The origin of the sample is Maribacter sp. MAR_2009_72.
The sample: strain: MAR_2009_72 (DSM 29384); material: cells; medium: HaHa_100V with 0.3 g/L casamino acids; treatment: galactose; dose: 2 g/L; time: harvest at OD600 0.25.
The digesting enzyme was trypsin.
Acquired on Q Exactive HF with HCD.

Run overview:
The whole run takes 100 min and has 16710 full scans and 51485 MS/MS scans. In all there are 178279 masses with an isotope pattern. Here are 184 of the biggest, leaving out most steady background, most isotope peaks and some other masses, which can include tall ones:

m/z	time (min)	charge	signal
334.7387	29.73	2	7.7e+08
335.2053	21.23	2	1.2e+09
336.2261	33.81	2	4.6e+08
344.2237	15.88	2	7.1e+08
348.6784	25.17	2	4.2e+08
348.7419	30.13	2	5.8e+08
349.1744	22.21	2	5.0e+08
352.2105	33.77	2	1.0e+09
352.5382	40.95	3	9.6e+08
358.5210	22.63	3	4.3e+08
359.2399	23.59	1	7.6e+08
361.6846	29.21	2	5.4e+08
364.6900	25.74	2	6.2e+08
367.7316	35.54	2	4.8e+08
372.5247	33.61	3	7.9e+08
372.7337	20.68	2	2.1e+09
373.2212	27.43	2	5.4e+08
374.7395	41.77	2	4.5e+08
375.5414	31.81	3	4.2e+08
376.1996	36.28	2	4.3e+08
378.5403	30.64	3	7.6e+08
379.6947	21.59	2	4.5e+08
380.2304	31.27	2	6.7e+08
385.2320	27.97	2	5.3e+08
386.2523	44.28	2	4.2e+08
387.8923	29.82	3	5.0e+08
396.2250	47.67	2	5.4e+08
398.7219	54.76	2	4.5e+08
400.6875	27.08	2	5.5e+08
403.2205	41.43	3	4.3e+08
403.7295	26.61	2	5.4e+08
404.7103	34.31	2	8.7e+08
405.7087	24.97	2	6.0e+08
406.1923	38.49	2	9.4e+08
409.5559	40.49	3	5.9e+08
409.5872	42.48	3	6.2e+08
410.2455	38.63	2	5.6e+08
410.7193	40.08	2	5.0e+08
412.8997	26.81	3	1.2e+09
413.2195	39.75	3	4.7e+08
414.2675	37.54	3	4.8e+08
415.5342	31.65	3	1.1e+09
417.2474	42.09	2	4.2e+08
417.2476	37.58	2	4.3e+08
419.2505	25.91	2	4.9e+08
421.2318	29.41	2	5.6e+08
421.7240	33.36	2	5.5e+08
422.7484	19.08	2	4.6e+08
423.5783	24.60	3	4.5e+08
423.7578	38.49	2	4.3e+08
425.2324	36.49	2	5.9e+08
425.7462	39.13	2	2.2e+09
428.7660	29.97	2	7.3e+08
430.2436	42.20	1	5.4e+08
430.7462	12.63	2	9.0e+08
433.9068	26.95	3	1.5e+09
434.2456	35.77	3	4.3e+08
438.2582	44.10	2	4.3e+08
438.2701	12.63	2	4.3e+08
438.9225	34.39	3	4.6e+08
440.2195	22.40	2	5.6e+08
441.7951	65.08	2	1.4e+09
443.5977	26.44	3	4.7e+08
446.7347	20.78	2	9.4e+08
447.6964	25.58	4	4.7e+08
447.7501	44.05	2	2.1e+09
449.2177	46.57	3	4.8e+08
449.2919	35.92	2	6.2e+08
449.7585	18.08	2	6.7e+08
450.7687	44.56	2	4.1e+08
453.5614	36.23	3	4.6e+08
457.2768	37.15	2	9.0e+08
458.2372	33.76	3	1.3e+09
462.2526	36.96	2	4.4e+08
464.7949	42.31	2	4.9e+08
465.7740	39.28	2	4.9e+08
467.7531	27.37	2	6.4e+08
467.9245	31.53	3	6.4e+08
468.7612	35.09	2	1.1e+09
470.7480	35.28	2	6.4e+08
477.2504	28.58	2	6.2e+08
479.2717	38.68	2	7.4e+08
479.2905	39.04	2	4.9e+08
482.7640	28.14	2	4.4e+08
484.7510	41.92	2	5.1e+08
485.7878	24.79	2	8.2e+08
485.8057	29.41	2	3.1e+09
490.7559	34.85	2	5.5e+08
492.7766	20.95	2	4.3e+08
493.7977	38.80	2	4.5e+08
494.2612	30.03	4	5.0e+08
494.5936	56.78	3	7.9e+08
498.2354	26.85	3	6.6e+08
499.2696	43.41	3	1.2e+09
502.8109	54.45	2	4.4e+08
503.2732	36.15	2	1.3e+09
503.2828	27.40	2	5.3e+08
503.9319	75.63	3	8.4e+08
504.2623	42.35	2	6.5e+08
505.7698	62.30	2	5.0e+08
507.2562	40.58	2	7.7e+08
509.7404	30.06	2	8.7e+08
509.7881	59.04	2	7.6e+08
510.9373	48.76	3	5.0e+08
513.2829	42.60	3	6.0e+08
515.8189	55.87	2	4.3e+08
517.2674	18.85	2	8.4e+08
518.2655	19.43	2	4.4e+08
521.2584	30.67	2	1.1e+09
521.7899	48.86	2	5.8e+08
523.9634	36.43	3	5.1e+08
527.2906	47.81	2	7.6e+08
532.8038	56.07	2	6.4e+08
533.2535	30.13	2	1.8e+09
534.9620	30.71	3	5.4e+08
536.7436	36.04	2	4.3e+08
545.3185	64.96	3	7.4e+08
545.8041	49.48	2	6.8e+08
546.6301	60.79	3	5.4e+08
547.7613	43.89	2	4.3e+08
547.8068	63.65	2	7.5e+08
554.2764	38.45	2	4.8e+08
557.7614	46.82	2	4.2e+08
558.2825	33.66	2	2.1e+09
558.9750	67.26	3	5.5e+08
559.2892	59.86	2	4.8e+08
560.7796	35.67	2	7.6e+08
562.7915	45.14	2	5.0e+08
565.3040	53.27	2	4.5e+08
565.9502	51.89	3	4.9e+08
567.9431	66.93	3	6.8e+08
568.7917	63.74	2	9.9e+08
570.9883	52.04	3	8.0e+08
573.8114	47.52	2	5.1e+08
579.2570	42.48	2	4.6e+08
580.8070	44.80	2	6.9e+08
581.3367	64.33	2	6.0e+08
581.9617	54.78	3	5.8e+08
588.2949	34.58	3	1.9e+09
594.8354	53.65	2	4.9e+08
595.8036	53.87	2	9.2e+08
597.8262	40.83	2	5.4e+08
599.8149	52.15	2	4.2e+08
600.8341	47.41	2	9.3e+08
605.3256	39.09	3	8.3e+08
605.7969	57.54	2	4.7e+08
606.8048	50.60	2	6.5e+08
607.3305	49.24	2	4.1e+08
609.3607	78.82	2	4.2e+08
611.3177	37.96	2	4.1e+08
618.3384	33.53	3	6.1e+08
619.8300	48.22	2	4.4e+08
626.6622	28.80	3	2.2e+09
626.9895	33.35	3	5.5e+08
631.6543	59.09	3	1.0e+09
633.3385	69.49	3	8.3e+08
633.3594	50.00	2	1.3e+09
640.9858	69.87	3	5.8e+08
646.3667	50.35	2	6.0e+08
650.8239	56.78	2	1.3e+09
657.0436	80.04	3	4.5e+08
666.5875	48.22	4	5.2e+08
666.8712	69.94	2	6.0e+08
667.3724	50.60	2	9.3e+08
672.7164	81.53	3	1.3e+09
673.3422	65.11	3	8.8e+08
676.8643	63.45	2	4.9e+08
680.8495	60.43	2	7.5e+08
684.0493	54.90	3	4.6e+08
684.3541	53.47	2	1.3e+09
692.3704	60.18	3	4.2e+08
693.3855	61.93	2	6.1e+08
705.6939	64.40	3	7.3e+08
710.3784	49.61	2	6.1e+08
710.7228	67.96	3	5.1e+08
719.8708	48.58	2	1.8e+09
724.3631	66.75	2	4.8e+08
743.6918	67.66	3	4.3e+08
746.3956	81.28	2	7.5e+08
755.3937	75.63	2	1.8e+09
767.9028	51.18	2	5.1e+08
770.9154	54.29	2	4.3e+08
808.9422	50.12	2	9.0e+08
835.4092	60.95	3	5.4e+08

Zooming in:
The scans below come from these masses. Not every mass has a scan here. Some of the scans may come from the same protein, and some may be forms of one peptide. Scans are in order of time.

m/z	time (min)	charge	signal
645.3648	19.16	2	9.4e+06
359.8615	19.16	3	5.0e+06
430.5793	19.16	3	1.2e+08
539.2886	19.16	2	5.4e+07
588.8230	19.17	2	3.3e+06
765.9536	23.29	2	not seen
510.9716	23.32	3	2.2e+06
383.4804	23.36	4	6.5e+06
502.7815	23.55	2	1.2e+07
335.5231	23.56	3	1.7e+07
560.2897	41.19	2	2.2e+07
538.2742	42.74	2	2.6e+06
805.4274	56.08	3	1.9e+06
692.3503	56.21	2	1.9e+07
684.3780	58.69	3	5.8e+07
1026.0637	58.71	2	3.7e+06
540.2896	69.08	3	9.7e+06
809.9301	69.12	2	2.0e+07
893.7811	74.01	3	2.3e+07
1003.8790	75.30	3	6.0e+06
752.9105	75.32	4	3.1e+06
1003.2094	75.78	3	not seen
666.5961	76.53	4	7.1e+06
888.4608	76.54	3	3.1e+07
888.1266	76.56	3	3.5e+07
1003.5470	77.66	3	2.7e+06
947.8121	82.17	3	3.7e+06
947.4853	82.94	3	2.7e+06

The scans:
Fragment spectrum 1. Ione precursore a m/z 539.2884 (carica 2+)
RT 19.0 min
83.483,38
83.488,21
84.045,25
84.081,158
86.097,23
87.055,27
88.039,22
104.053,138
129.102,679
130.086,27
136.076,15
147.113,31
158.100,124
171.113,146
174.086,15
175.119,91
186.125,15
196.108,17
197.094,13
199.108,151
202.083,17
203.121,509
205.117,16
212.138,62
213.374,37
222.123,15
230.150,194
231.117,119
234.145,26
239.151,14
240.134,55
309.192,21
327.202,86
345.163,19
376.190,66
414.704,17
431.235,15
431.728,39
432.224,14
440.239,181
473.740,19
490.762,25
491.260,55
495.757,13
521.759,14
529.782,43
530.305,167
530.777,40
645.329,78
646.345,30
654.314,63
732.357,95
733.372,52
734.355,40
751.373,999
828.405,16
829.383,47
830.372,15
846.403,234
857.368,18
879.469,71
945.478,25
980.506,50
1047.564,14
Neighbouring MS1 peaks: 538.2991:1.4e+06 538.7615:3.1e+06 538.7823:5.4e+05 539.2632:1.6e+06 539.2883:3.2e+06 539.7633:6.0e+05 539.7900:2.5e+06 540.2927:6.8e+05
Candidate peptides:
1. PTKPYSTQR 99%
Source protein: Malate dehydrogenase (Oxaloacetate-decarboxylating)(NADP+) (SAMN05192545_2790, A0ABY0US76, Maribacter dokdonensis)
Marked peaks: 84.045 imm(Q-NH3) | 84.081 imm(K-NH3) | 136.076 imm(Y) | 171.113 a2 | 175.119 y1 | 199.108 b2 | 309.192 b3-H2O | 327.202 b3 | 376.190 y6(2+) | 431.235 y7-H2O(2+) | 431.728 y7-NH3(2+) | 440.239 y7(2+) | 490.762 y8(2+) | 491.260 y4 | 530.777 precursor-NH3(2+) | 751.373 y6 | 879.469 y7

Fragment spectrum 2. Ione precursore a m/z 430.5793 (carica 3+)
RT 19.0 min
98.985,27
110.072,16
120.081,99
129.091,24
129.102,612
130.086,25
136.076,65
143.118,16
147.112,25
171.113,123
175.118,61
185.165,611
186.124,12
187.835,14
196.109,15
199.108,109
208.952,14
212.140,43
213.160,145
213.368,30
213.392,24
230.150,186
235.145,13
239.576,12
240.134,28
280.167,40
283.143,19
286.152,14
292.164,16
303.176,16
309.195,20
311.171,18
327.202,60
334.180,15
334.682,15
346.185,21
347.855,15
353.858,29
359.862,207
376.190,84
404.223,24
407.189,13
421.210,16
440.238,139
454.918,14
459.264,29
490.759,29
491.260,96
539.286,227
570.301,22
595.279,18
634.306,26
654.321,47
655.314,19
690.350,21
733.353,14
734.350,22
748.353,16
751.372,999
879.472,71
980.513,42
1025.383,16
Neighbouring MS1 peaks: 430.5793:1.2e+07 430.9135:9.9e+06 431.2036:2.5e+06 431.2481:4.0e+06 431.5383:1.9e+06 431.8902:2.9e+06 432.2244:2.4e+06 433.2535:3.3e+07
Compared with scan 1, the neutral mass is about 212.15 Da heavier. The two peak together, so the shorter may have broken off the longer in the ion source. The peaks in common include scan 1's y1, y4, y6, y6(2+), y7, y7(2+) and y8(2+).
Candidate peptides:
1. IVPTKPYSTQR 99%
Source protein: Malate dehydrogenase (Oxaloacetate-decarboxylating)(NADP+) (SAMN05192545_2790, A0ABY0US76, Maribacter dokdonensis)
Marked peaks: 136.076 imm(Y) | 171.113 PT-CO internal | 175.118 y1 | 185.165 a2 | 199.108 PT internal | 212.140 TK-H2O internal | 213.160 b2 | 230.150 TK internal | 286.152 y2-NH3 | 303.176 y2 | 327.202 PTK internal | 359.862 y9(3+) | 376.190 y6(2+) | 404.223 y3 | 440.238 y7(2+) | 490.759 y8(2+) | 491.260 y4 | 539.286 y9(2+) | 654.321 y5 | 733.353 y6-H2O | 734.350 y6-NH3 | 751.372 y6 | 879.472 y7 | 980.513 y8

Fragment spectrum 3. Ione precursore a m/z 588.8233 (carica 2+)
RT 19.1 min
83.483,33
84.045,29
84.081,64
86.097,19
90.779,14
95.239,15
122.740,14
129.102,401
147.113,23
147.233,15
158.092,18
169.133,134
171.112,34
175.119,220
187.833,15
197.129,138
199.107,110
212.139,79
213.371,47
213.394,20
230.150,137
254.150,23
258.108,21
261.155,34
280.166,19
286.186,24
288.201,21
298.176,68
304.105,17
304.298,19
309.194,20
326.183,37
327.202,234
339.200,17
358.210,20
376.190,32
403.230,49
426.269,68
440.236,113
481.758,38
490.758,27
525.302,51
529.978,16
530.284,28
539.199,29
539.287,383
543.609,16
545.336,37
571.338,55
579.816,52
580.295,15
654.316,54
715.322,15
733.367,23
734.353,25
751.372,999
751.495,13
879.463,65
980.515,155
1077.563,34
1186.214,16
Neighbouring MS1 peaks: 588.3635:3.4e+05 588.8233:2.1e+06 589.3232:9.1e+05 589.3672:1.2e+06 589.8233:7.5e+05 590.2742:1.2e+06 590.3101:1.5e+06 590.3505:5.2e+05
Relative to scan 1, the neutral mass is about 99.07 Da heavier. The two peak together, so the shorter may have broken off the longer in the ion source. Shared peaks include scan 1's y1, y6, y6(2+), y7, y7(2+) and y8(2+). Shifted by that mass: scan 1's b2 to 298.176 (b3 here), b3 to 426.269 (b4 here).
Candidate peptides:
1. VPTKPYSTQR 99%
Source protein: Malate dehydrogenase (Oxaloacetate-decarboxylating)(NADP+) (SAMN05192545_2790, A0ABY0US76, Maribacter dokdonensis)
Marked peaks: 84.045 imm(Q-NH3) | 84.081 imm(K-NH3) | 158.092 y1-NH3 | 169.133 a2 | 171.112 PT-CO internal | 175.119 y1 | 197.129 b2 | 199.107 PT internal | 212.139 TK-H2O internal | 230.150 TK internal | 280.166 b3-H2O | 298.176 b3 | 309.194 PTK-H2O internal | 327.202 PTK internal | 376.190 y6(2+) | 426.269 b4 | 440.236 y7(2+) | 481.758 y8-H2O(2+) | 490.758 y8(2+) | 530.284 y9-H2O(2+) | 539.287 y9(2+) | 579.816 precursor-H2O(2+) | 654.316 y5 | 733.367 y6-H2O | 734.353 y6-NH3 | 751.372 y6 | 879.463 y7 | 980.515 y8 | 1077.563 y9

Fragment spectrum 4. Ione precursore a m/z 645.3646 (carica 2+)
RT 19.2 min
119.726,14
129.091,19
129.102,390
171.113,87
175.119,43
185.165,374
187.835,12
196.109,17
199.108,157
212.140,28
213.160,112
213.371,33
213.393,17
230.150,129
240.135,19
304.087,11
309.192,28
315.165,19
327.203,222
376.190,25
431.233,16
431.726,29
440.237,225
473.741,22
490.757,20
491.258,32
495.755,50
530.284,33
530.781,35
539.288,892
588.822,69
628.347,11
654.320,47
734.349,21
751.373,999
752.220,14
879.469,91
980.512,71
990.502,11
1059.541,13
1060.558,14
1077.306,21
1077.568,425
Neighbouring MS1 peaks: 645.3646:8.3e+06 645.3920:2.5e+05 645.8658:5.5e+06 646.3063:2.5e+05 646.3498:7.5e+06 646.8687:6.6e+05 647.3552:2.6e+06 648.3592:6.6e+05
The same neutral mass as scan 2, in a different charge state and at about the same time. Recurring here: scan 2's y5, y6, y6(2+), y7, y7(2+), y8, y8(2+) and y9(2+).
Candidate peptides:
1. IVPTKPYSTQR 99%
Source protein: Malate dehydrogenase (Oxaloacetate-decarboxylating)(NADP+) (SAMN05192545_2790, A0ABY0US76, Maribacter dokdonensis)
Marked peaks: 171.113 PT-CO internal | 175.119 y1 | 185.165 a2 | 199.108 PT internal | 212.140 TK-H2O internal | 213.160 b2 | 230.150 TK internal | 309.192 PTK-H2O internal | 327.203 PTK internal | 376.190 y6(2+) | 431.233 y7-H2O(2+) | 431.726 y7-NH3(2+) | 440.237 y7(2+) | 490.757 y8(2+) | 491.258 y4 | 530.284 y9-H2O(2+) | 530.781 y9-H2O(2+) iso1 | 539.288 y9(2+) | 588.822 y10(2+) | 654.320 y5 | 734.349 y6-NH3 | 751.373 y6 | 879.469 y7 | 980.512 y8 | 1077.568 y9

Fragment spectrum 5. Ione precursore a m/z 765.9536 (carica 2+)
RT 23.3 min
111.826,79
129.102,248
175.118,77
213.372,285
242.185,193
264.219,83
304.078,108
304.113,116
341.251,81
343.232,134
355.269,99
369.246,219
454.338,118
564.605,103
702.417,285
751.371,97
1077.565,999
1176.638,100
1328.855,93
Relative to scan 2, this peptide measures about 241.18 Da heavier. Shared peaks include scan 2's y1 and y6. Moved by the same mass: that scan's b2 to 454.338 (b4 here).
Candidate peptides:
1. IKIVPTKPYSTQR 90%
Source protein: Malate dehydrogenase (Oxaloacetate-decarboxylating)(NADP+) (SAMN05192545_2790, A0ABY0US76, Maribacter dokdonensis)
Marked peaks: 175.118 y1 | 242.185 b2 | 341.251 KIV internal | 355.269 b3 | 454.338 b4 | 751.371 y6 | 1077.565 y9 | 1176.638 y10

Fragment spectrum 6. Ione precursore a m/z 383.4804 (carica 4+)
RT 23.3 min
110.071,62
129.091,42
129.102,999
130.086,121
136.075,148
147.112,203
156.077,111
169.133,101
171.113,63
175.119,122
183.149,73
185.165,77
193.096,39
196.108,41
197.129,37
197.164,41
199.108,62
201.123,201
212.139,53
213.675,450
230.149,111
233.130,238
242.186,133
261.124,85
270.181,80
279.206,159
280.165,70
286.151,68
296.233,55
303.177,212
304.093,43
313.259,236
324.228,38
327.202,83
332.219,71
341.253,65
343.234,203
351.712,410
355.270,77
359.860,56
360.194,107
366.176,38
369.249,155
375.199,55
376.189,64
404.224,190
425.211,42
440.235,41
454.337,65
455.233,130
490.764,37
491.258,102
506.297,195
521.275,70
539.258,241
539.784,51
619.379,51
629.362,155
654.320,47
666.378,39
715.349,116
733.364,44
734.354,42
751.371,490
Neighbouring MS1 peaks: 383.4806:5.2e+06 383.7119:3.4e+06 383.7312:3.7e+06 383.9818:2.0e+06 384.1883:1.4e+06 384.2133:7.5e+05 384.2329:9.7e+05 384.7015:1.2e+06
Same neutral mass as scan 5, in a different charge state and at about the same time. The peaks in common include that scan's b2, b3, b4, y1 and y6.
Candidate peptides:
1. IKIVPTKPYSTQR 99%
Source protein: Malate dehydrogenase (Oxaloacetate-decarboxylating)(NADP+) (SAMN05192545_2790, A0ABY0US76, Maribacter dokdonensis)
Marked peaks: 136.075 imm(Y) | 169.133 b3-H2O(2+) | 175.119 y1 | 242.186 b2 | 286.151 y2-NH3 | 303.177 y2 | 327.202 PTK internal | 341.253 KIV internal | 355.270 b3 | 359.860 y9(3+) | 376.189 y6(2+) | 404.224 y3 | 440.235 y7(2+) | 454.337 b4 | 490.764 y8(2+) | 491.258 y4 | 654.320 y5 | 733.364 y6-H2O | 751.371 y6

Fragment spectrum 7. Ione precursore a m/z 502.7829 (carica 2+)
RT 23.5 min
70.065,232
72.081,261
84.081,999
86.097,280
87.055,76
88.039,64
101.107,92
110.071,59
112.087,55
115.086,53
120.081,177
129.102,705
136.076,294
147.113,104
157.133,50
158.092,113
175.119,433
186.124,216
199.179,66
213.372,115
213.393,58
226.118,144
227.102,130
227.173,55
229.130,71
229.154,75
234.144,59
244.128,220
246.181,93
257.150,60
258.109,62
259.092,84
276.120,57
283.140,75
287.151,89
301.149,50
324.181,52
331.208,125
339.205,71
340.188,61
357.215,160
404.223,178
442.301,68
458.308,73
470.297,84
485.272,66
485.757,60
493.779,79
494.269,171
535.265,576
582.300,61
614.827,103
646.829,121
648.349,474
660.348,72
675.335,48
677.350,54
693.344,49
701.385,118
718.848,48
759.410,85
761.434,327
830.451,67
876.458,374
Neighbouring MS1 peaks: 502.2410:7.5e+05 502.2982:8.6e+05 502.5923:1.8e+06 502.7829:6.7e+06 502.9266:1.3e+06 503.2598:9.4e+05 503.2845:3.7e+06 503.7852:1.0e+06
Candidate peptides:
1. KDIIMATGR 99%
Source protein: Malate dehydrogenase (Oxaloacetate-decarboxylating)(NADP+) (SAMN05192545_2790, A0ABY0US76, Maribacter dokdonensis)
Marked peaks: 84.081 imm(K-NH3) | 86.097 imm(L/I) | 88.039 imm(D) | 101.107 a1 | 112.087 imm(R-NH3) | 158.092 y1-NH3 | 175.119 y1 | 199.179 II-CO internal | 226.118 b2-H2O | 227.102 b2-NH3 | 227.173 II internal | 244.128 b2 | 339.205 b3-H2O | 340.188 b3-NH3 | 357.215 b3 | 404.223 y4 | 442.301 a4 | 470.297 b4 | 493.779 precursor-H2O(2+) | 494.269 precursor-NH3(2+) | 535.265 y5 | 648.349 y6 | 761.434 y7 | 830.451 b8 | 876.458 y8

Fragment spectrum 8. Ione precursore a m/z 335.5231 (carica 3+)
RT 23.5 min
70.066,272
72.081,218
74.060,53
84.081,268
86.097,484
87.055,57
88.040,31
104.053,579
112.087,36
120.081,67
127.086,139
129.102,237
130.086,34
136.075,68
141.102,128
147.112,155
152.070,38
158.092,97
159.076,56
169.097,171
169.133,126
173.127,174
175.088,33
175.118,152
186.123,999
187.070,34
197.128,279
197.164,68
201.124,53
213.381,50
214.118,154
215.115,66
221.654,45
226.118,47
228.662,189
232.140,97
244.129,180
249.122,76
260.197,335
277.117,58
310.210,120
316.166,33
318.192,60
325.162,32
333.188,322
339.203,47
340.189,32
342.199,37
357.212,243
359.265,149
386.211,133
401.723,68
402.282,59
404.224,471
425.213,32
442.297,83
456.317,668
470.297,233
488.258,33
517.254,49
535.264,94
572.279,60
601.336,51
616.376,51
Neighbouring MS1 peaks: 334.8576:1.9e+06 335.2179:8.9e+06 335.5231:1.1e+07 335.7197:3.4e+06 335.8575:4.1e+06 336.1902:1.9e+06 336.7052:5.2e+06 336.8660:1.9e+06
The same neutral mass as scan 7, in a different charge state and at about the same time. Recurring here: scan 7's b2, b3, b4, y1, y4 and y5.
Candidate peptides:
1. KDIIMATGR 99%
Source protein: Malate dehydrogenase (Oxaloacetate-decarboxylating)(NADP+) (SAMN05192545_2790, A0ABY0US76, Maribacter dokdonensis)
Marked peaks: 74.060 imm(T) | 84.081 imm(K-NH3) | 86.097 imm(L/I) | 88.040 imm(D) | 104.053 imm(M) | 112.087 imm(R-NH3) | 158.092 y1-NH3 | 175.118 y1 | 215.115 y2-NH3 | 226.118 b2-H2O | 232.140 y2 | 244.129 b2 | 316.166 IMA internal | 333.188 y3 | 339.203 b3-H2O | 340.189 b3-NH3 | 342.199 DII internal | 357.212 b3 | 386.211 y4-H2O | 404.224 y4 | 470.297 b4 | 517.254 y5-H2O | 535.264 y5 | 601.336 b5

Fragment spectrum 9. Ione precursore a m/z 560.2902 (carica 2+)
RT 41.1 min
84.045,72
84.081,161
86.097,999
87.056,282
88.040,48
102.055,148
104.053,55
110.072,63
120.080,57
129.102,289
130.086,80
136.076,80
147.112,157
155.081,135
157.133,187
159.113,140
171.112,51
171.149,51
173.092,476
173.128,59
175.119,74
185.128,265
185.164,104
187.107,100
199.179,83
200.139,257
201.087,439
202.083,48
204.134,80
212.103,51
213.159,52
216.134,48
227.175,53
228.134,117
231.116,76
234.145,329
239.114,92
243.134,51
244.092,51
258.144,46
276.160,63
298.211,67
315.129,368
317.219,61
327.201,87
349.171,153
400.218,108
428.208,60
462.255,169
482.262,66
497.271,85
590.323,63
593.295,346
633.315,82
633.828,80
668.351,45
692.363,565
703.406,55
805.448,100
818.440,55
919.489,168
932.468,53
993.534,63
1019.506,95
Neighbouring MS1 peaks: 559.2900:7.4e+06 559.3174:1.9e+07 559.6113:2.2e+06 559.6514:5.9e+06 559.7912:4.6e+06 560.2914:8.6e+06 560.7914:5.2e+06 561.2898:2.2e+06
Candidate peptides:
1. AENIVMLDSK 99%
Source protein: Malate dehydrogenase (Oxaloacetate-decarboxylating)(NADP+) (SAMN05192545_2790, A0ABY0US76, Maribacter dokdonensis)
Marked peaks: 84.045 imm(E-H2O) | 84.081 imm(K-NH3) | 86.097 imm(L/I) | 87.056 imm(N) | 88.040 imm(D) | 102.055 imm(E) | 104.053 imm(M) | 129.102 y1-H2O | 130.086 y1-NH3 | 147.112 y1 | 173.092 a2 | 185.164 IV-CO internal | 200.139 NI-CO internal | 201.087 b2 | 213.159 IV internal | 216.134 y2-H2O | 228.134 NI internal | 231.116 VM internal | 234.145 y2 | 244.092 EN internal | 315.129 b3 | 327.201 NIV internal | 349.171 y3 | 462.255 y4 | 593.295 y5 | 692.363 y6 | 805.448 y7 | 919.489 y8

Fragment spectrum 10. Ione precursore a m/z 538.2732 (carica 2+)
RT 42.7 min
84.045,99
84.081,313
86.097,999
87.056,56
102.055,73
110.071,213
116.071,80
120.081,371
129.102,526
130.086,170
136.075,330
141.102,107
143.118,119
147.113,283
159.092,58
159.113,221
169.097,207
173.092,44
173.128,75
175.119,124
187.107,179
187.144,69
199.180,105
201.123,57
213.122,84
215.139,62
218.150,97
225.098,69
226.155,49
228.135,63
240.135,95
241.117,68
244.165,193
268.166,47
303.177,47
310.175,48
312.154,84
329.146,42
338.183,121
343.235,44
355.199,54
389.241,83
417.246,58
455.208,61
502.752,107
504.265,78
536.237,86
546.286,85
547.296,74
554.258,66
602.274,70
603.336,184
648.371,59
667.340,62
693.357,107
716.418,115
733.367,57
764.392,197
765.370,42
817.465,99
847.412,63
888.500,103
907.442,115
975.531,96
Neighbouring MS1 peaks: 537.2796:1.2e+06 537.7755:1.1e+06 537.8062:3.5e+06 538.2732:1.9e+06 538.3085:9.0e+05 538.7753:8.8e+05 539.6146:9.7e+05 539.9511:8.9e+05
Candidate peptides:
1. APE(me)AFEIER 90%
Source protein: Malate dehydrogenase (Oxaloacetate-decarboxylating)(NADP+) (SAMN05192545_2790, A0ABY0US76, Maribacter dokdonensis)
Marked peaks: 84.045 imm(E-H2O) | 86.097 imm(L/I) | 102.055 imm(E) | 120.081 imm(F) | 141.102 a2 | 169.097 b2 | 175.119 y1 | 312.154 b3 | 417.246 y3 | 502.752 y8(2+) | 546.286 y4 | 693.357 y5 | 764.392 y6 | 907.442 y7

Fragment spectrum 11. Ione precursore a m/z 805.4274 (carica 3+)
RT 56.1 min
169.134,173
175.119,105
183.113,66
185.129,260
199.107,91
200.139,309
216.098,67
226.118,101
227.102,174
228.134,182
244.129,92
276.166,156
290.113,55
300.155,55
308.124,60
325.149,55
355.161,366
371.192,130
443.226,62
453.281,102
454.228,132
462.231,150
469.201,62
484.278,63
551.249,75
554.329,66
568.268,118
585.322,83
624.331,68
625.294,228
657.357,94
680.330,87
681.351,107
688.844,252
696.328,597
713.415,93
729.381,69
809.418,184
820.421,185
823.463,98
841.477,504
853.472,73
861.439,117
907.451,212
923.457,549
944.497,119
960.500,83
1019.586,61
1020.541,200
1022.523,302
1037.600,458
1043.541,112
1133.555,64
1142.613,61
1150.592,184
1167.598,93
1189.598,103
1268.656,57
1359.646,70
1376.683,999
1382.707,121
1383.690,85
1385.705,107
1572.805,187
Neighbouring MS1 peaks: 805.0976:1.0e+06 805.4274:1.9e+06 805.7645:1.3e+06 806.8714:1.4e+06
Candidate peptides:
1. ALADLTKQPVPEQVNIAYGETR via the M+1 peak 99%
Source protein: a variant or close relative of Malate dehydrogenase (Oxaloacetate-decarboxylating)(NADP+) (SAMN05192545_2790, A0ABY0US76, Maribacter dokdonensis)
Marked peaks: 175.119 y1 | 185.129 b2 | 199.107 PE-CO internal | 200.139 QV-CO internal | 226.118 QP internal | 227.102 PE internal | 228.134 QV internal | 276.166 y2 | 300.155 LAD internal | 355.161 PEQ internal | 371.192 b4 | 453.281 KQPV internal | 454.228 VPEQ internal | 462.231 y4 | 484.278 b5 | 585.322 b6 | 625.294 y5 | 680.330 y12-NH3(2+) | 688.844 y12(2+) | 696.328 y6 | 713.415 b7 | 729.381 y13-H2O(2+) | 809.418 y7 | 823.463 b8-H2O | 841.477 b8 | 923.457 y8 | 1019.586 b10-H2O | 1022.523 y9 | 1037.600 b10 | 1133.555 y10-NH3 | 1150.592 y10 | 1359.646 y12-NH3 | 1376.683 y12 | 1572.805 y14

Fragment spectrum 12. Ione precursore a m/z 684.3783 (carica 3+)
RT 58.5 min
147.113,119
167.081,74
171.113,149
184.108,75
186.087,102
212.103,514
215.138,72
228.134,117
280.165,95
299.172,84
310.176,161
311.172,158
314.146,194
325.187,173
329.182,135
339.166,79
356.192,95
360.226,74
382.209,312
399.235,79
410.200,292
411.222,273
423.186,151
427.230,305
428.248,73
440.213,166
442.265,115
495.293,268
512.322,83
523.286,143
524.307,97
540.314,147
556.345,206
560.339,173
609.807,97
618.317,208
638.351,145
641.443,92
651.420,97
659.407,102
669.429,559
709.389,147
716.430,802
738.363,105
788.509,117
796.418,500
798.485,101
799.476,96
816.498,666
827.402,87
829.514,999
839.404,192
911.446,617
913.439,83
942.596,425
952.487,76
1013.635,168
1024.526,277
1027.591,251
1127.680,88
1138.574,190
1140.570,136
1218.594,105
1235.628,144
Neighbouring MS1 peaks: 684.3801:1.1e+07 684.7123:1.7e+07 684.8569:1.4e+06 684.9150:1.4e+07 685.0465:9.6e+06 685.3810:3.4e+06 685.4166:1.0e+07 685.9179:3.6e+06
Candidate peptides:
1. KVNTLVFPNLESANITYK 90%
Source protein: a variant or close relative of Malate dehydrogenase (Oxaloacetate-decarboxylating)(NADP+) (SAMN05192545_2790, A0ABY0US76, Maribacter dokdonensis)
Marked peaks: 147.113 y1 | 310.176 y2 | 325.187 b3-NH3 | 411.222 y3 | 524.307 y4 | 556.345 b5 | 638.351 y5 | 709.389 y6 | 796.418 y7
Probable second peptide in the scan: LGANAILGVSLAAAK (2+), giving 171.113 b2 | 356.192 b4 | 360.226 y4 | 427.230 b5 | 540.314 b6 | 560.339 y6 | 659.407 y7 | 716.430 y8 | 829.514 y9 | 942.596 y10 | 1013.635 y11 | 1127.680 y12

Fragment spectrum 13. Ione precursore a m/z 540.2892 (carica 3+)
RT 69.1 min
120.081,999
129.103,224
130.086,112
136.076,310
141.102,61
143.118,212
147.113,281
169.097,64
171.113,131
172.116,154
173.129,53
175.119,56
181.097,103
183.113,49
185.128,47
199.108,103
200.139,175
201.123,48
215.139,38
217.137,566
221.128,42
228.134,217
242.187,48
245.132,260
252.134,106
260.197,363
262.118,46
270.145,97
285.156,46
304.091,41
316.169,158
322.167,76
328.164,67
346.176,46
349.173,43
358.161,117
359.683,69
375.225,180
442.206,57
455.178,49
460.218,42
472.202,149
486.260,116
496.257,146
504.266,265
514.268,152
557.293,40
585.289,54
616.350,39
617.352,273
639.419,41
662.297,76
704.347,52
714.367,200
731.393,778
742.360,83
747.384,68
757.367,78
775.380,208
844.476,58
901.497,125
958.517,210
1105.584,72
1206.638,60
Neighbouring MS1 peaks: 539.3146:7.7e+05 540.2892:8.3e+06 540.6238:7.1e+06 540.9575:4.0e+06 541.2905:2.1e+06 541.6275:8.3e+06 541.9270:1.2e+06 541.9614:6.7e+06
Candidate peptides:
1. MIAPTFGGINLEDIK 99%
Source protein: Malate dehydrogenase (Oxaloacetate-decarboxylating)(NADP+) (SAMN05192545_2790, A0ABY0US76, Maribacter dokdonensis)
Marked peaks: 120.081 imm(F) | 129.103 y1-H2O | 130.086 y1-NH3 | 141.102 AP-CO internal | 143.118 GI-CO internal | 147.113 y1 | 169.097 AP internal | 171.113 GI internal | 181.097 PT-H2O internal | 185.128 IA internal | 199.108 PT internal | 200.139 IN-CO internal | 217.137 a2 | 228.134 IN internal | 242.187 y2-H2O | 245.132 b2 | 252.134 APT-H2O internal | 260.197 y2 | 262.118 FGG internal | 270.145 APT internal | 285.156 GIN internal | 316.169 b3 | 328.164 PTF-H2O internal | 346.176 PTF internal | 358.161 LED internal | 375.225 y3 | 460.218 PTFGG internal | 472.202 NLED internal | 486.260 y4-H2O | 496.257 b5-H2O | 504.266 y4 | 514.268 b5 | 617.352 y5 | 714.367 y6-NH3 | 731.393 y6 | 747.384 a8 | 757.367 b8-H2O | 775.380 b8 | 844.476 y7 | 901.497 y8 | 958.517 y9 | 1105.584 y10 | 1206.638 y11

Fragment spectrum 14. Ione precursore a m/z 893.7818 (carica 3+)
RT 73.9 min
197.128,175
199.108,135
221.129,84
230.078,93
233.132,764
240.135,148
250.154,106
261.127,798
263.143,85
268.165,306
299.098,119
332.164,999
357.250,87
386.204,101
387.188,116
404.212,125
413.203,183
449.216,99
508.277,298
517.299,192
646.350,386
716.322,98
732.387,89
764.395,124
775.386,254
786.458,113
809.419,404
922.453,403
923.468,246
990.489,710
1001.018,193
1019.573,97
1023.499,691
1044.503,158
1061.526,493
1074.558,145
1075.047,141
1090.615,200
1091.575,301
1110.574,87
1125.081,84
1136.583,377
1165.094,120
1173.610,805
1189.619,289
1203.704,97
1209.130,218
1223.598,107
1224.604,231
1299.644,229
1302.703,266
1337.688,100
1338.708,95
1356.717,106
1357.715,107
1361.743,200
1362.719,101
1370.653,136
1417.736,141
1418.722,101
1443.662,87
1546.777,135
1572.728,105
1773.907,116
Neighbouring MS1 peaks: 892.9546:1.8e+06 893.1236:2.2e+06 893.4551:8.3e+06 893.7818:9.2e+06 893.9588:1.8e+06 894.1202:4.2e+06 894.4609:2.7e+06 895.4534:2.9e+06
Candidate peptides:
1. M(ox)IAPTFGGINLEDIKAPEAFEIER via the M+2 peak 90%
Source protein: Malate dehydrogenase (Oxaloacetate-decarboxylating)(NADP+) (SAMN05192545_2790, A0ABY0US76, Maribacter dokdonensis)
Marked peaks: 197.128 b2-CH4SO | 199.108 PT internal | 233.132 a2 | 261.127 b2 | 268.165 b3-CH4SO | 332.164 b3 | 764.395 y6 | 990.489 y8 | 1001.018 y18(2+) | 1044.503 y9-NH3 | 1061.526 y9 | 1074.558 y19(2+) | 1125.081 y20(2+) | 1165.094 y21-NH3(2+) | 1173.610 y21(2+) | 1189.619 y10 | 1209.130 y22(2+) | 1302.703 y11 | 1417.736 y12 | 1546.777 y13 | 1773.907 y15

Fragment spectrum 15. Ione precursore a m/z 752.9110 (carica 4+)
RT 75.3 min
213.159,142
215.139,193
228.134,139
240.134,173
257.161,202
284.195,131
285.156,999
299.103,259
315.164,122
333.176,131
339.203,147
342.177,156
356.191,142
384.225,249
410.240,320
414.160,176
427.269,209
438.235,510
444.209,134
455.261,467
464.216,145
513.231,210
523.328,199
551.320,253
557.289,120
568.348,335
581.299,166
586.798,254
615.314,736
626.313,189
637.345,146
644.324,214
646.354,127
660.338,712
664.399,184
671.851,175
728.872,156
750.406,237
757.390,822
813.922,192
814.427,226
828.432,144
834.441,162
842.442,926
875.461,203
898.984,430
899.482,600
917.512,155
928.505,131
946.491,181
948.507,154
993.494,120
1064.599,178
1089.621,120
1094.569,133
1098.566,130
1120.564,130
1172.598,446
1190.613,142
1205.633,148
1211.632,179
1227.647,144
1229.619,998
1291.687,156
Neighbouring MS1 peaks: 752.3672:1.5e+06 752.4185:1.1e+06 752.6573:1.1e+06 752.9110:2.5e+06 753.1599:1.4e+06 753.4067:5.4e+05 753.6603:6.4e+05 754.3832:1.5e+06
Candidate peptides:
1. GNLVAIISN(deam)GTAVLGLGNIGPEASKPVMEGK via the M+1 peak 85%
Source protein: Malate dehydrogenase (Oxaloacetate-decarboxylating)(NADP+) (SAMN05192545_2790, A0ABY0US76, Maribacter dokdonensis)
Marked peaks: 213.159 LV internal | 228.134 NL internal | 257.161 a3 | 284.195 LVA internal | 285.156 b3 | 315.164 y3-H2O | 333.176 y3 | 342.177 GLGN internal | 384.225 b4 | 427.269 a5 | 438.235 y8(2+) | 455.261 b5 | 464.216 y4 | 551.320 b6-NH3 | 568.348 b6 | 586.798 y11(2+) | 615.314 y12(2+) | 660.338 y6 | 664.399 b7-NH3 | 671.851 y13(2+) | 728.872 y14(2+) | 757.390 y15(2+) | 813.922 y16(2+) | 814.427 y16(2+) iso1 | 842.442 y17(2+) | 875.461 y8 | 898.984 y18(2+) | 899.482 y18(2+) iso1 | 928.505 y9-H2O | 946.491 y9 | 948.507 y19(2+) | 1094.569 b12-H2O | 1120.564 y23(2+) | 1172.598 y11 | 1211.632 y12-H2O | 1229.619 y12

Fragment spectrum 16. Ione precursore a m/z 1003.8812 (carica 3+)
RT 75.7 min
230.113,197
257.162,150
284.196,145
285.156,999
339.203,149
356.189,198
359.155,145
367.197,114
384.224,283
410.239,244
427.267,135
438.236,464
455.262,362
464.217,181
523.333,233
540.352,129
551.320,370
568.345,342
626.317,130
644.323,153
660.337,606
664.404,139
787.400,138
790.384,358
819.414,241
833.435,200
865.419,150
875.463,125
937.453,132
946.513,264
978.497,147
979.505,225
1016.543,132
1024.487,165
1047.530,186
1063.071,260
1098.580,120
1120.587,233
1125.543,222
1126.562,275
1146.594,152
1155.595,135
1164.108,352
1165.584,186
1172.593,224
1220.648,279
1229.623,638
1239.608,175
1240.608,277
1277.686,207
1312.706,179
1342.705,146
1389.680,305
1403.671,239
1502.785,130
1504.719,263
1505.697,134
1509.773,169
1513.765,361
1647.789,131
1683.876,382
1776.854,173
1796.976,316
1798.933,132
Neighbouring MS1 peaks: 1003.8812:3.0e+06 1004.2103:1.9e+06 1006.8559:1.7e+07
Candidate peptides:
1. GNLVAIISN(deam)GTAVLGLGNIGPEASKPVMEGK via the M+2 peak 90%
Source protein: Malate dehydrogenase (Oxaloacetate-decarboxylating)(NADP+) (SAMN05192545_2790, A0ABY0US76, Maribacter dokdonensis)
Marked peaks: 230.113 GTA internal | 257.162 a3 | 284.196 LVA internal | 285.156 b3 | 367.197 b4-NH3 | 384.224 b4 | 427.267 a5 | 438.236 y8(2+) | 455.262 b5 | 464.217 y4 | 540.352 a6 | 551.320 b6-NH3 | 568.345 b6 | 660.337 y6 | 664.404 b7-NH3 | 833.435 y17-H2O(2+) | 875.463 y8 | 946.513 y9 | 1063.071 y22(2+) | 1120.587 y23(2+) | 1155.595 y24-NH3(2+) | 1164.108 y24(2+) | 1172.593 y11 | 1220.648 y25(2+) | 1229.623 y12 | 1312.706 y27(2+) | 1342.705 y13 | 1513.765 y15 | 1683.876 y17 | 1796.976 y18

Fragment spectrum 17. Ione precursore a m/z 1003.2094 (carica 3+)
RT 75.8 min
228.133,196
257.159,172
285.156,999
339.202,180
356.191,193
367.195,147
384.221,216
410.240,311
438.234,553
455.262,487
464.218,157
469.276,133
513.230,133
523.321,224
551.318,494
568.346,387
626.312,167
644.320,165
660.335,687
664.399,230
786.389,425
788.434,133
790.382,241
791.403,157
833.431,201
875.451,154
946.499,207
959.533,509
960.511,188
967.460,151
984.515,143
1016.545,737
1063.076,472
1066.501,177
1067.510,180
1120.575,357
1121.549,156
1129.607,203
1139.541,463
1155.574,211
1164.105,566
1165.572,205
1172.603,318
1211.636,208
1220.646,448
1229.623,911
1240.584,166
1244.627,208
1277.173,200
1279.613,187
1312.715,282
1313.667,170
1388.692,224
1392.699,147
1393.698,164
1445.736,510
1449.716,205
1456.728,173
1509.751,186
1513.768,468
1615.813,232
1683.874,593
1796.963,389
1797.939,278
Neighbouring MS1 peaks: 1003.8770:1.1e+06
Candidate peptides:
1. GNLVAIISN(deam)GTAVLGLGNIGPEASKPVMEGK 98%
Source protein: Malate dehydrogenase (Oxaloacetate-decarboxylating)(NADP+) (SAMN05192545_2790, A0ABY0US76, Maribacter dokdonensis)
Marked peaks: 228.133 NL internal | 257.159 a3 | 285.156 b3 | 367.195 b4-NH3 | 384.221 b4 | 438.234 y8(2+) | 455.262 b5 | 464.218 y4 | 551.318 b6-NH3 | 568.346 b6 | 660.335 y6 | 664.399 b7-NH3 | 788.434 y7 | 833.431 y17-H2O(2+) | 875.451 y8 | 946.499 y9 | 1063.076 y22(2+) | 1120.575 y23(2+) | 1155.574 y11-NH3 | 1164.105 y24(2+) | 1172.603 y11 | 1211.636 y25-H2O(2+) | 1220.646 y25(2+) | 1229.623 y12 | 1277.173 y26(2+) | 1312.715 y27(2+) | 1456.728 y14 | 1513.768 y15 | 1683.874 y17 | 1796.963 y18

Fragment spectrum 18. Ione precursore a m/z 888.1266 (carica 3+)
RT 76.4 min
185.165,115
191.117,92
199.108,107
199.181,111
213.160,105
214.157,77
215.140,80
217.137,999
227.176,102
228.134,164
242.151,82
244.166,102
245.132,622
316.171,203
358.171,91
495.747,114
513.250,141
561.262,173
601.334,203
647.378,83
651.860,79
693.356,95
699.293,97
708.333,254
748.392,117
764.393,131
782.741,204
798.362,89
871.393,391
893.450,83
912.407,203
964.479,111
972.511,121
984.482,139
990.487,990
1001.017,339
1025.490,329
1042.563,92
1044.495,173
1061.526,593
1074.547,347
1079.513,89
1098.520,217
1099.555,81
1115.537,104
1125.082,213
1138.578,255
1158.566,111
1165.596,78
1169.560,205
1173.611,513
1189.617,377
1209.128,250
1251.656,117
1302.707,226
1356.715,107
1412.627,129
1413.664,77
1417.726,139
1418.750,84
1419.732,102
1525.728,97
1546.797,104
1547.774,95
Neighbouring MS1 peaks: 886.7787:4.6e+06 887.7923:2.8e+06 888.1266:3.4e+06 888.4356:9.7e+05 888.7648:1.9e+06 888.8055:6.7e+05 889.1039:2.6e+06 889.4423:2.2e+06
Candidate peptides:
1. MIAPTFGGINLEDIKAPEAFEIER via the M+1 peak 99%
Source protein: Malate dehydrogenase (Oxaloacetate-decarboxylating)(NADP+) (SAMN05192545_2790, A0ABY0US76, Maribacter dokdonensis)
Marked peaks: 199.108 PT internal | 217.137 a2 | 228.134 IN internal | 245.132 b2 | 316.171 b3 | 495.747 y8(2+) | 651.860 y11(2+) | 693.356 y5 | 764.393 y6 | 782.741 y21(3+) | 893.450 y7 | 972.511 y17(2+) | 984.482 b10-H2O | 990.487 y8 | 1001.017 y18(2+) | 1044.495 y9-NH3 | 1061.526 y9 | 1074.547 y19(2+) | 1125.082 y20(2+) | 1173.611 y21(2+) | 1189.617 y10 | 1209.128 y22(2+) | 1302.707 y11 | 1417.726 y12 | 1546.797 y13

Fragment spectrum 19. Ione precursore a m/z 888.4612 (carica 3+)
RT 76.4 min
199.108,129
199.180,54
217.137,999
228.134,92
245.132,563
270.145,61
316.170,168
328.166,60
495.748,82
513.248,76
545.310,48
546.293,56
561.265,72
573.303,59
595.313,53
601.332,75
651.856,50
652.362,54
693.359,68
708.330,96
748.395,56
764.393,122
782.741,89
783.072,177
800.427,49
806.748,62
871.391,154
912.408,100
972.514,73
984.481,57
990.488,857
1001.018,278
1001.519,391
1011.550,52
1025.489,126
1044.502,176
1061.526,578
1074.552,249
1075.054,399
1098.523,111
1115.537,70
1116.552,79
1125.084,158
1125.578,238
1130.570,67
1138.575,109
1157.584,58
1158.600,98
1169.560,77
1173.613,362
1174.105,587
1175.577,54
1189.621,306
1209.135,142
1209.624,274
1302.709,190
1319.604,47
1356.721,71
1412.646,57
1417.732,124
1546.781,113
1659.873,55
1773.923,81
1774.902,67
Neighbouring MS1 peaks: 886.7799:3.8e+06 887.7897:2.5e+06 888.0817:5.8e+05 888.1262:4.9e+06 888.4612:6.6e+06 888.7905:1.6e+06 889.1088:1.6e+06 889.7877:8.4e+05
Candidate peptides:
1. MIAPTFGGINLEDIKAPEAFEIER via the M+2 peak 99%
Source protein: Malate dehydrogenase (Oxaloacetate-decarboxylating)(NADP+) (SAMN05192545_2790, A0ABY0US76, Maribacter dokdonensis)
Marked peaks: 199.108 PT internal | 217.137 a2 | 228.134 IN internal | 245.132 b2 | 270.145 APT internal | 316.170 b3 | 495.748 y8(2+) | 546.293 y4 | 573.303 PTFGGI internal | 595.313 y10(2+) | 651.856 y11(2+) | 652.362 y11(2+) iso1 | 693.359 y5 | 764.393 y6 | 782.741 y21(3+) | 783.072 y21(3+) iso1 | 972.514 y17(2+) | 990.488 y8 | 1001.018 y18(2+) | 1001.519 y18(2+) iso1 | 1044.502 y9-NH3 | 1061.526 y9 | 1074.552 y19(2+) | 1075.054 y19(2+) iso1 | 1116.552 y20-NH3(2+) | 1125.084 y20(2+) | 1125.578 y20(2+) iso1 | 1173.613 y21(2+) | 1174.105 y21(2+) iso1 | 1189.621 y10 | 1209.135 y22(2+) | 1302.709 y11 | 1417.732 y12 | 1546.781 y13 | 1659.873 y14 | 1773.923 y15

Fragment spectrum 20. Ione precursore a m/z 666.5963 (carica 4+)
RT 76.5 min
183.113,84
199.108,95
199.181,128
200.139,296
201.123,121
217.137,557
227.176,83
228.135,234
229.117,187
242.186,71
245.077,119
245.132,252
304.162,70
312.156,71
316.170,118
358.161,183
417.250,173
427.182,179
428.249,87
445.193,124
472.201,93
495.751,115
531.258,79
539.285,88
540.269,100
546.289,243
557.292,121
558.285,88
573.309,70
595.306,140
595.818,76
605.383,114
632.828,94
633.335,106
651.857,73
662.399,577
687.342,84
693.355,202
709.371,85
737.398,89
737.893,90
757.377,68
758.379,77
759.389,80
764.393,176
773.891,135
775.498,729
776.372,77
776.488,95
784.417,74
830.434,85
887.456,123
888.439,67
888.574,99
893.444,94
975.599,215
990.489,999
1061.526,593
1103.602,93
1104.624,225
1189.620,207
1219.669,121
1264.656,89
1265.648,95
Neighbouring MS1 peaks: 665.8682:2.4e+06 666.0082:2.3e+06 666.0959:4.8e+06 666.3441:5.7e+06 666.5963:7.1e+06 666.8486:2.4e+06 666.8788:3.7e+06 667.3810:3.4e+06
Candidate peptides:
1. MIAPTFGGINLEDIKAPEAFEIER via the M+2 peak 99%
Source protein: Malate dehydrogenase (Oxaloacetate-decarboxylating)(NADP+) (SAMN05192545_2790, A0ABY0US76, Maribacter dokdonensis)
Marked peaks: 199.108 PT internal | 200.139 KA internal | 201.123 DI-CO internal | 217.137 a2 | 228.135 IN internal | 229.117 DI internal | 242.186 IK internal | 245.077 ED internal | 245.132 b2 | 304.162 y2 | 316.170 b3 | 358.161 LED internal | 417.250 y3 | 428.249 DIKA internal | 472.201 NLED internal | 495.751 y8(2+) | 546.289 y4 | 633.335 y23(4+) | 651.857 y11(2+) | 693.355 y5 | 709.371 y12(2+) | 757.377 b8-H2O | 758.379 b8-H2O iso1 | 759.389 b8-H2O iso2 | 764.393 y6 | 773.891 y13(2+) | 830.434 y14(2+) | 887.456 y15(2+) | 893.444 y7 | 990.489 y8 | 1061.526 y9 | 1189.620 y10

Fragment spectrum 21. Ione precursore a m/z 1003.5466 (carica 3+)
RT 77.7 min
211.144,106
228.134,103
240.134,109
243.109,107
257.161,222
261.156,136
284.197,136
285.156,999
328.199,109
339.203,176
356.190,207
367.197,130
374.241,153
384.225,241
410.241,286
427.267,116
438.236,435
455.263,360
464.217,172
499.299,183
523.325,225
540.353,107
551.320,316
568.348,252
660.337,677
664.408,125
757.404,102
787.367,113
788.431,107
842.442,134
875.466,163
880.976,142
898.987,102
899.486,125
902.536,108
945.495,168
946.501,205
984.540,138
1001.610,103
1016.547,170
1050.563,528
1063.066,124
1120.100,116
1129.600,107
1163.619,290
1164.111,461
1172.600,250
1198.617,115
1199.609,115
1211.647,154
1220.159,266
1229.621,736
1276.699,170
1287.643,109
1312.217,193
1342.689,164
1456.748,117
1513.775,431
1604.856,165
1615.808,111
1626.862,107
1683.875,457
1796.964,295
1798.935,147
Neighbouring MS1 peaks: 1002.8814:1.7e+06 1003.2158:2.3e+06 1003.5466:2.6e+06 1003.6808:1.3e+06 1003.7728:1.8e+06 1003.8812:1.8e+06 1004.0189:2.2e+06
Candidate peptides:
1. GNLVAIISNGTAVLGLGNIGPEASKPVMEGK via the M+2 peak 95%
Source protein: Malate dehydrogenase (Oxaloacetate-decarboxylating)(NADP+) (SAMN05192545_2790, A0ABY0US76, Maribacter dokdonensis)
Marked peaks: 228.134 NL internal | 257.161 a3 | 284.197 LVA internal | 285.156 b3 | 367.197 b4-NH3 | 384.225 b4 | 427.267 a5 | 438.236 y8(2+) | 455.263 b5 | 464.217 y4 | 540.353 a6 | 551.320 b6-NH3 | 568.348 b6 | 660.337 y6 | 664.408 b7-NH3 | 788.431 y7 | 842.442 y17(2+) | 875.466 y8 | 898.987 y18(2+) | 899.486 y18(2+) iso1 | 946.501 y9 | 1063.066 y22(2+) | 1120.100 y23(2+) | 1163.619 y24(2+) | 1164.111 y24(2+) iso1 | 1172.600 y11 | 1211.647 y25-NH3(2+) | 1220.159 y25(2+) | 1229.621 y12 | 1276.699 y26(2+) | 1312.217 y27(2+) | 1342.689 y13 | 1456.748 y14 | 1513.775 y15 | 1626.862 y16 | 1683.875 y17 | 1796.964 y18

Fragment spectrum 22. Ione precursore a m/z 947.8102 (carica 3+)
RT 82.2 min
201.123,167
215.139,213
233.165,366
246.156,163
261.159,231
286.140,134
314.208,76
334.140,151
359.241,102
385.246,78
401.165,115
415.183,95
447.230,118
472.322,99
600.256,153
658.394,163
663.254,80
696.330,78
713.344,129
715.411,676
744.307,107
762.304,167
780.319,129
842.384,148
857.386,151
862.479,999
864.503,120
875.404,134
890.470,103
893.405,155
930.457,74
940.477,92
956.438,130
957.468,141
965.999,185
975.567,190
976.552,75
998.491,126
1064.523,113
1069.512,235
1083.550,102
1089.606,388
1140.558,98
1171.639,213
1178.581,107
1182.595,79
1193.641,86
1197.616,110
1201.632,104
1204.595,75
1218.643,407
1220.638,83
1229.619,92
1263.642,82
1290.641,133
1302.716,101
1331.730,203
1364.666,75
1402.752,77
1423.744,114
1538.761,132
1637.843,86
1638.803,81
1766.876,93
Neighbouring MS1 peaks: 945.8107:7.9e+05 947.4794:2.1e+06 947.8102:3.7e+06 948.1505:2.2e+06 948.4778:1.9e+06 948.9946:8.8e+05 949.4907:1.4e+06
Candidate peptides:
1. IFADIDGIDIEVDTEDVDKFIETVK via the M+2 peak 90%
Source protein: Malate dehydrogenase (Oxaloacetate-decarboxylating)(NADP+) (SAMN05192545_2790, A0ABY0US76, Maribacter dokdonensis)
Marked peaks: 233.165 a2 | 261.159 b2 | 447.230 b4 | 864.503 y7 | 940.477 y16(2+) | 1140.558 y20(2+) | 1182.595 b21(2+) | 1193.641 y10 | 1423.744 y12 | 1538.761 y13 | 1637.843 y14 | 1766.876 y15

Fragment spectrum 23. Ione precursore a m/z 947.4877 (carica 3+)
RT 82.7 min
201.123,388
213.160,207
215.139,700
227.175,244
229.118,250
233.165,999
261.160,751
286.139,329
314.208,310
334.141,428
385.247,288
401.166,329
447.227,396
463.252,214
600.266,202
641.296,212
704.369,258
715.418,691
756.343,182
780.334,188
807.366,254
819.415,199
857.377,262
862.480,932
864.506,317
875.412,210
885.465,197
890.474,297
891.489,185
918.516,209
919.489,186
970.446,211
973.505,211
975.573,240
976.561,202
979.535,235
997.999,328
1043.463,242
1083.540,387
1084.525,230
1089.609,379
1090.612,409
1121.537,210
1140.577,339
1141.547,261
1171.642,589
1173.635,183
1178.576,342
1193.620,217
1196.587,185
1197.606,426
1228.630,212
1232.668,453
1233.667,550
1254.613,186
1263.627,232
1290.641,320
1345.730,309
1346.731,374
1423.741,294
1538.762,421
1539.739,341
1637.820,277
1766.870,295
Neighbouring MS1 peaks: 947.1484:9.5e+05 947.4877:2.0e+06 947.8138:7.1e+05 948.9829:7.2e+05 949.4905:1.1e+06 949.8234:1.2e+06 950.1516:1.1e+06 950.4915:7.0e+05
Candidate peptides:
1. IFADIDGIDIEVDTEDVDKFIETVK via the M+1 peak 90%
Source protein: Malate dehydrogenase (Oxaloacetate-decarboxylating)(NADP+) (SAMN05192545_2790, A0ABY0US76, Maribacter dokdonensis)
Marked peaks: 233.165 a2 | 261.160 b2 | 286.139 IDG internal | 334.141 FAD internal | 401.166 DIDG internal | 447.227 b4 | 819.415 y14(2+) | 864.506 y7 | 875.412 y15-NH3(2+) | 979.535 y8 | 997.999 y17(2+) | 1140.577 y20(2+) | 1193.620 y10 | 1254.613 y22(2+) | 1423.741 y12 | 1538.762 y13 | 1637.820 y14 | 1766.870 y15

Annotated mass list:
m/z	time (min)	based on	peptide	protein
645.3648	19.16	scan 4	IVPTKPYSTQR	Malate dehydrogenase (Oxaloacetate-decarboxylating)(NADP+) (A0ABY0US76)
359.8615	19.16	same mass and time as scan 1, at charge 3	PTKPYSTQR	Malate dehydrogenase (Oxaloacetate-decarboxylating)(NADP+) (A0ABY0US76)
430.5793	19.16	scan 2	IVPTKPYSTQR	Malate dehydrogenase (Oxaloacetate-decarboxylating)(NADP+) (A0ABY0US76)
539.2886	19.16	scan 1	PTKPYSTQR	Malate dehydrogenase (Oxaloacetate-decarboxylating)(NADP+) (A0ABY0US76)
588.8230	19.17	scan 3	VPTKPYSTQR	Malate dehydrogenase (Oxaloacetate-decarboxylating)(NADP+) (A0ABY0US76)
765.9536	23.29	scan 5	IKIVPTKPYSTQR	Malate dehydrogenase (Oxaloacetate-decarboxylating)(NADP+) (A0ABY0US76)
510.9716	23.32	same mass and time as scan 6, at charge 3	IKIVPTKPYSTQR	Malate dehydrogenase (Oxaloacetate-decarboxylating)(NADP+) (A0ABY0US76)
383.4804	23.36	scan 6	IKIVPTKPYSTQR	Malate dehydrogenase (Oxaloacetate-decarboxylating)(NADP+) (A0ABY0US76)
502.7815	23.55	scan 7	KDIIMATGR	Malate dehydrogenase (Oxaloacetate-decarboxylating)(NADP+) (A0ABY0US76)
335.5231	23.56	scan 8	KDIIMATGR	Malate dehydrogenase (Oxaloacetate-decarboxylating)(NADP+) (A0ABY0US76)
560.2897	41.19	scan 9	AENIVMLDSK	Malate dehydrogenase (Oxaloacetate-decarboxylating)(NADP+) (A0ABY0US76)
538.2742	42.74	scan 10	APE(me)AFEIER	Malate dehydrogenase (Oxaloacetate-decarboxylating)(NADP+) (A0ABY0US76)
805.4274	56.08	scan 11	ALADLTKQPVPEQVNIAYGETR via the M+1 peak	a variant or close relative of Malate dehydrogenase (Oxaloacetate-decarboxylating)(NADP+) (A0ABY0US76)
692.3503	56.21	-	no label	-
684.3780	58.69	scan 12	KVNTLVFPNLESANITYK	a variant or close relative of Malate dehydrogenase (Oxaloacetate-decarboxylating)(NADP+) (A0ABY0US76)
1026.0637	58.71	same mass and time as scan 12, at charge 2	KVNTLVFPNLESANITYK	a variant or close relative of Malate dehydrogenase (Oxaloacetate-decarboxylating)(NADP+) (A0ABY0US76)
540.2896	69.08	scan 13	MIAPTFGGINLEDIK	Malate dehydrogenase (Oxaloacetate-decarboxylating)(NADP+) (A0ABY0US76)
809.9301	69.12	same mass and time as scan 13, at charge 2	MIAPTFGGINLEDIK	Malate dehydrogenase (Oxaloacetate-decarboxylating)(NADP+) (A0ABY0US76)
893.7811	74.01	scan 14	M(ox)IAPTFGGINLEDIKAPEAFEIER via the M+2 peak	Malate dehydrogenase (Oxaloacetate-decarboxylating)(NADP+) (A0ABY0US76)
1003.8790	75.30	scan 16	GNLVAIISN(deam)GTAVLGLGNIGPEASKPVMEGK via the M+2 peak	Malate dehydrogenase (Oxaloacetate-decarboxylating)(NADP+) (A0ABY0US76)
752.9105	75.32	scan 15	GNLVAIISN(deam)GTAVLGLGNIGPEASKPVMEGK via the M+1 peak	Malate dehydrogenase (Oxaloacetate-decarboxylating)(NADP+) (A0ABY0US76)
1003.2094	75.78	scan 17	GNLVAIISN(deam)GTAVLGLGNIGPEASKPVMEGK	Malate dehydrogenase (Oxaloacetate-decarboxylating)(NADP+) (A0ABY0US76)
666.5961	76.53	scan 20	MIAPTFGGINLEDIKAPEAFEIER via the M+2 peak	Malate dehydrogenase (Oxaloacetate-decarboxylating)(NADP+) (A0ABY0US76)
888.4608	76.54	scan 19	MIAPTFGGINLEDIKAPEAFEIER via the M+2 peak	Malate dehydrogenase (Oxaloacetate-decarboxylating)(NADP+) (A0ABY0US76)
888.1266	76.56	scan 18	MIAPTFGGINLEDIKAPEAFEIER via the M+1 peak	Malate dehydrogenase (Oxaloacetate-decarboxylating)(NADP+) (A0ABY0US76)
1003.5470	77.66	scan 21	GNLVAIISNGTAVLGLGNIGPEASKPVMEGK via the M+2 peak	Malate dehydrogenase (Oxaloacetate-decarboxylating)(NADP+) (A0ABY0US76)
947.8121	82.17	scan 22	IFADIDGIDIEVDTEDVDKFIETVK via the M+2 peak	Malate dehydrogenase (Oxaloacetate-decarboxylating)(NADP+) (A0ABY0US76)
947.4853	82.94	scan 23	IFADIDGIDIEVDTEDVDKFIETVK via the M+1 peak	Malate dehydrogenase (Oxaloacetate-decarboxylating)(NADP+) (A0ABY0US76)

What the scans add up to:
- Scans 1, 2, 3, 4, 5, 6, 7, 8, 9, 10, 11, 12, 13, 14, 15, 16, 17, 18, 19, 20, 21, 22 and 23: 13 peptides of Malate dehydrogenase (Oxaloacetate-decarboxylating)(NADP+) (SAMN05192545_2790, A0ABY0US76, Maribacter dokdonensis) or of its close relatives.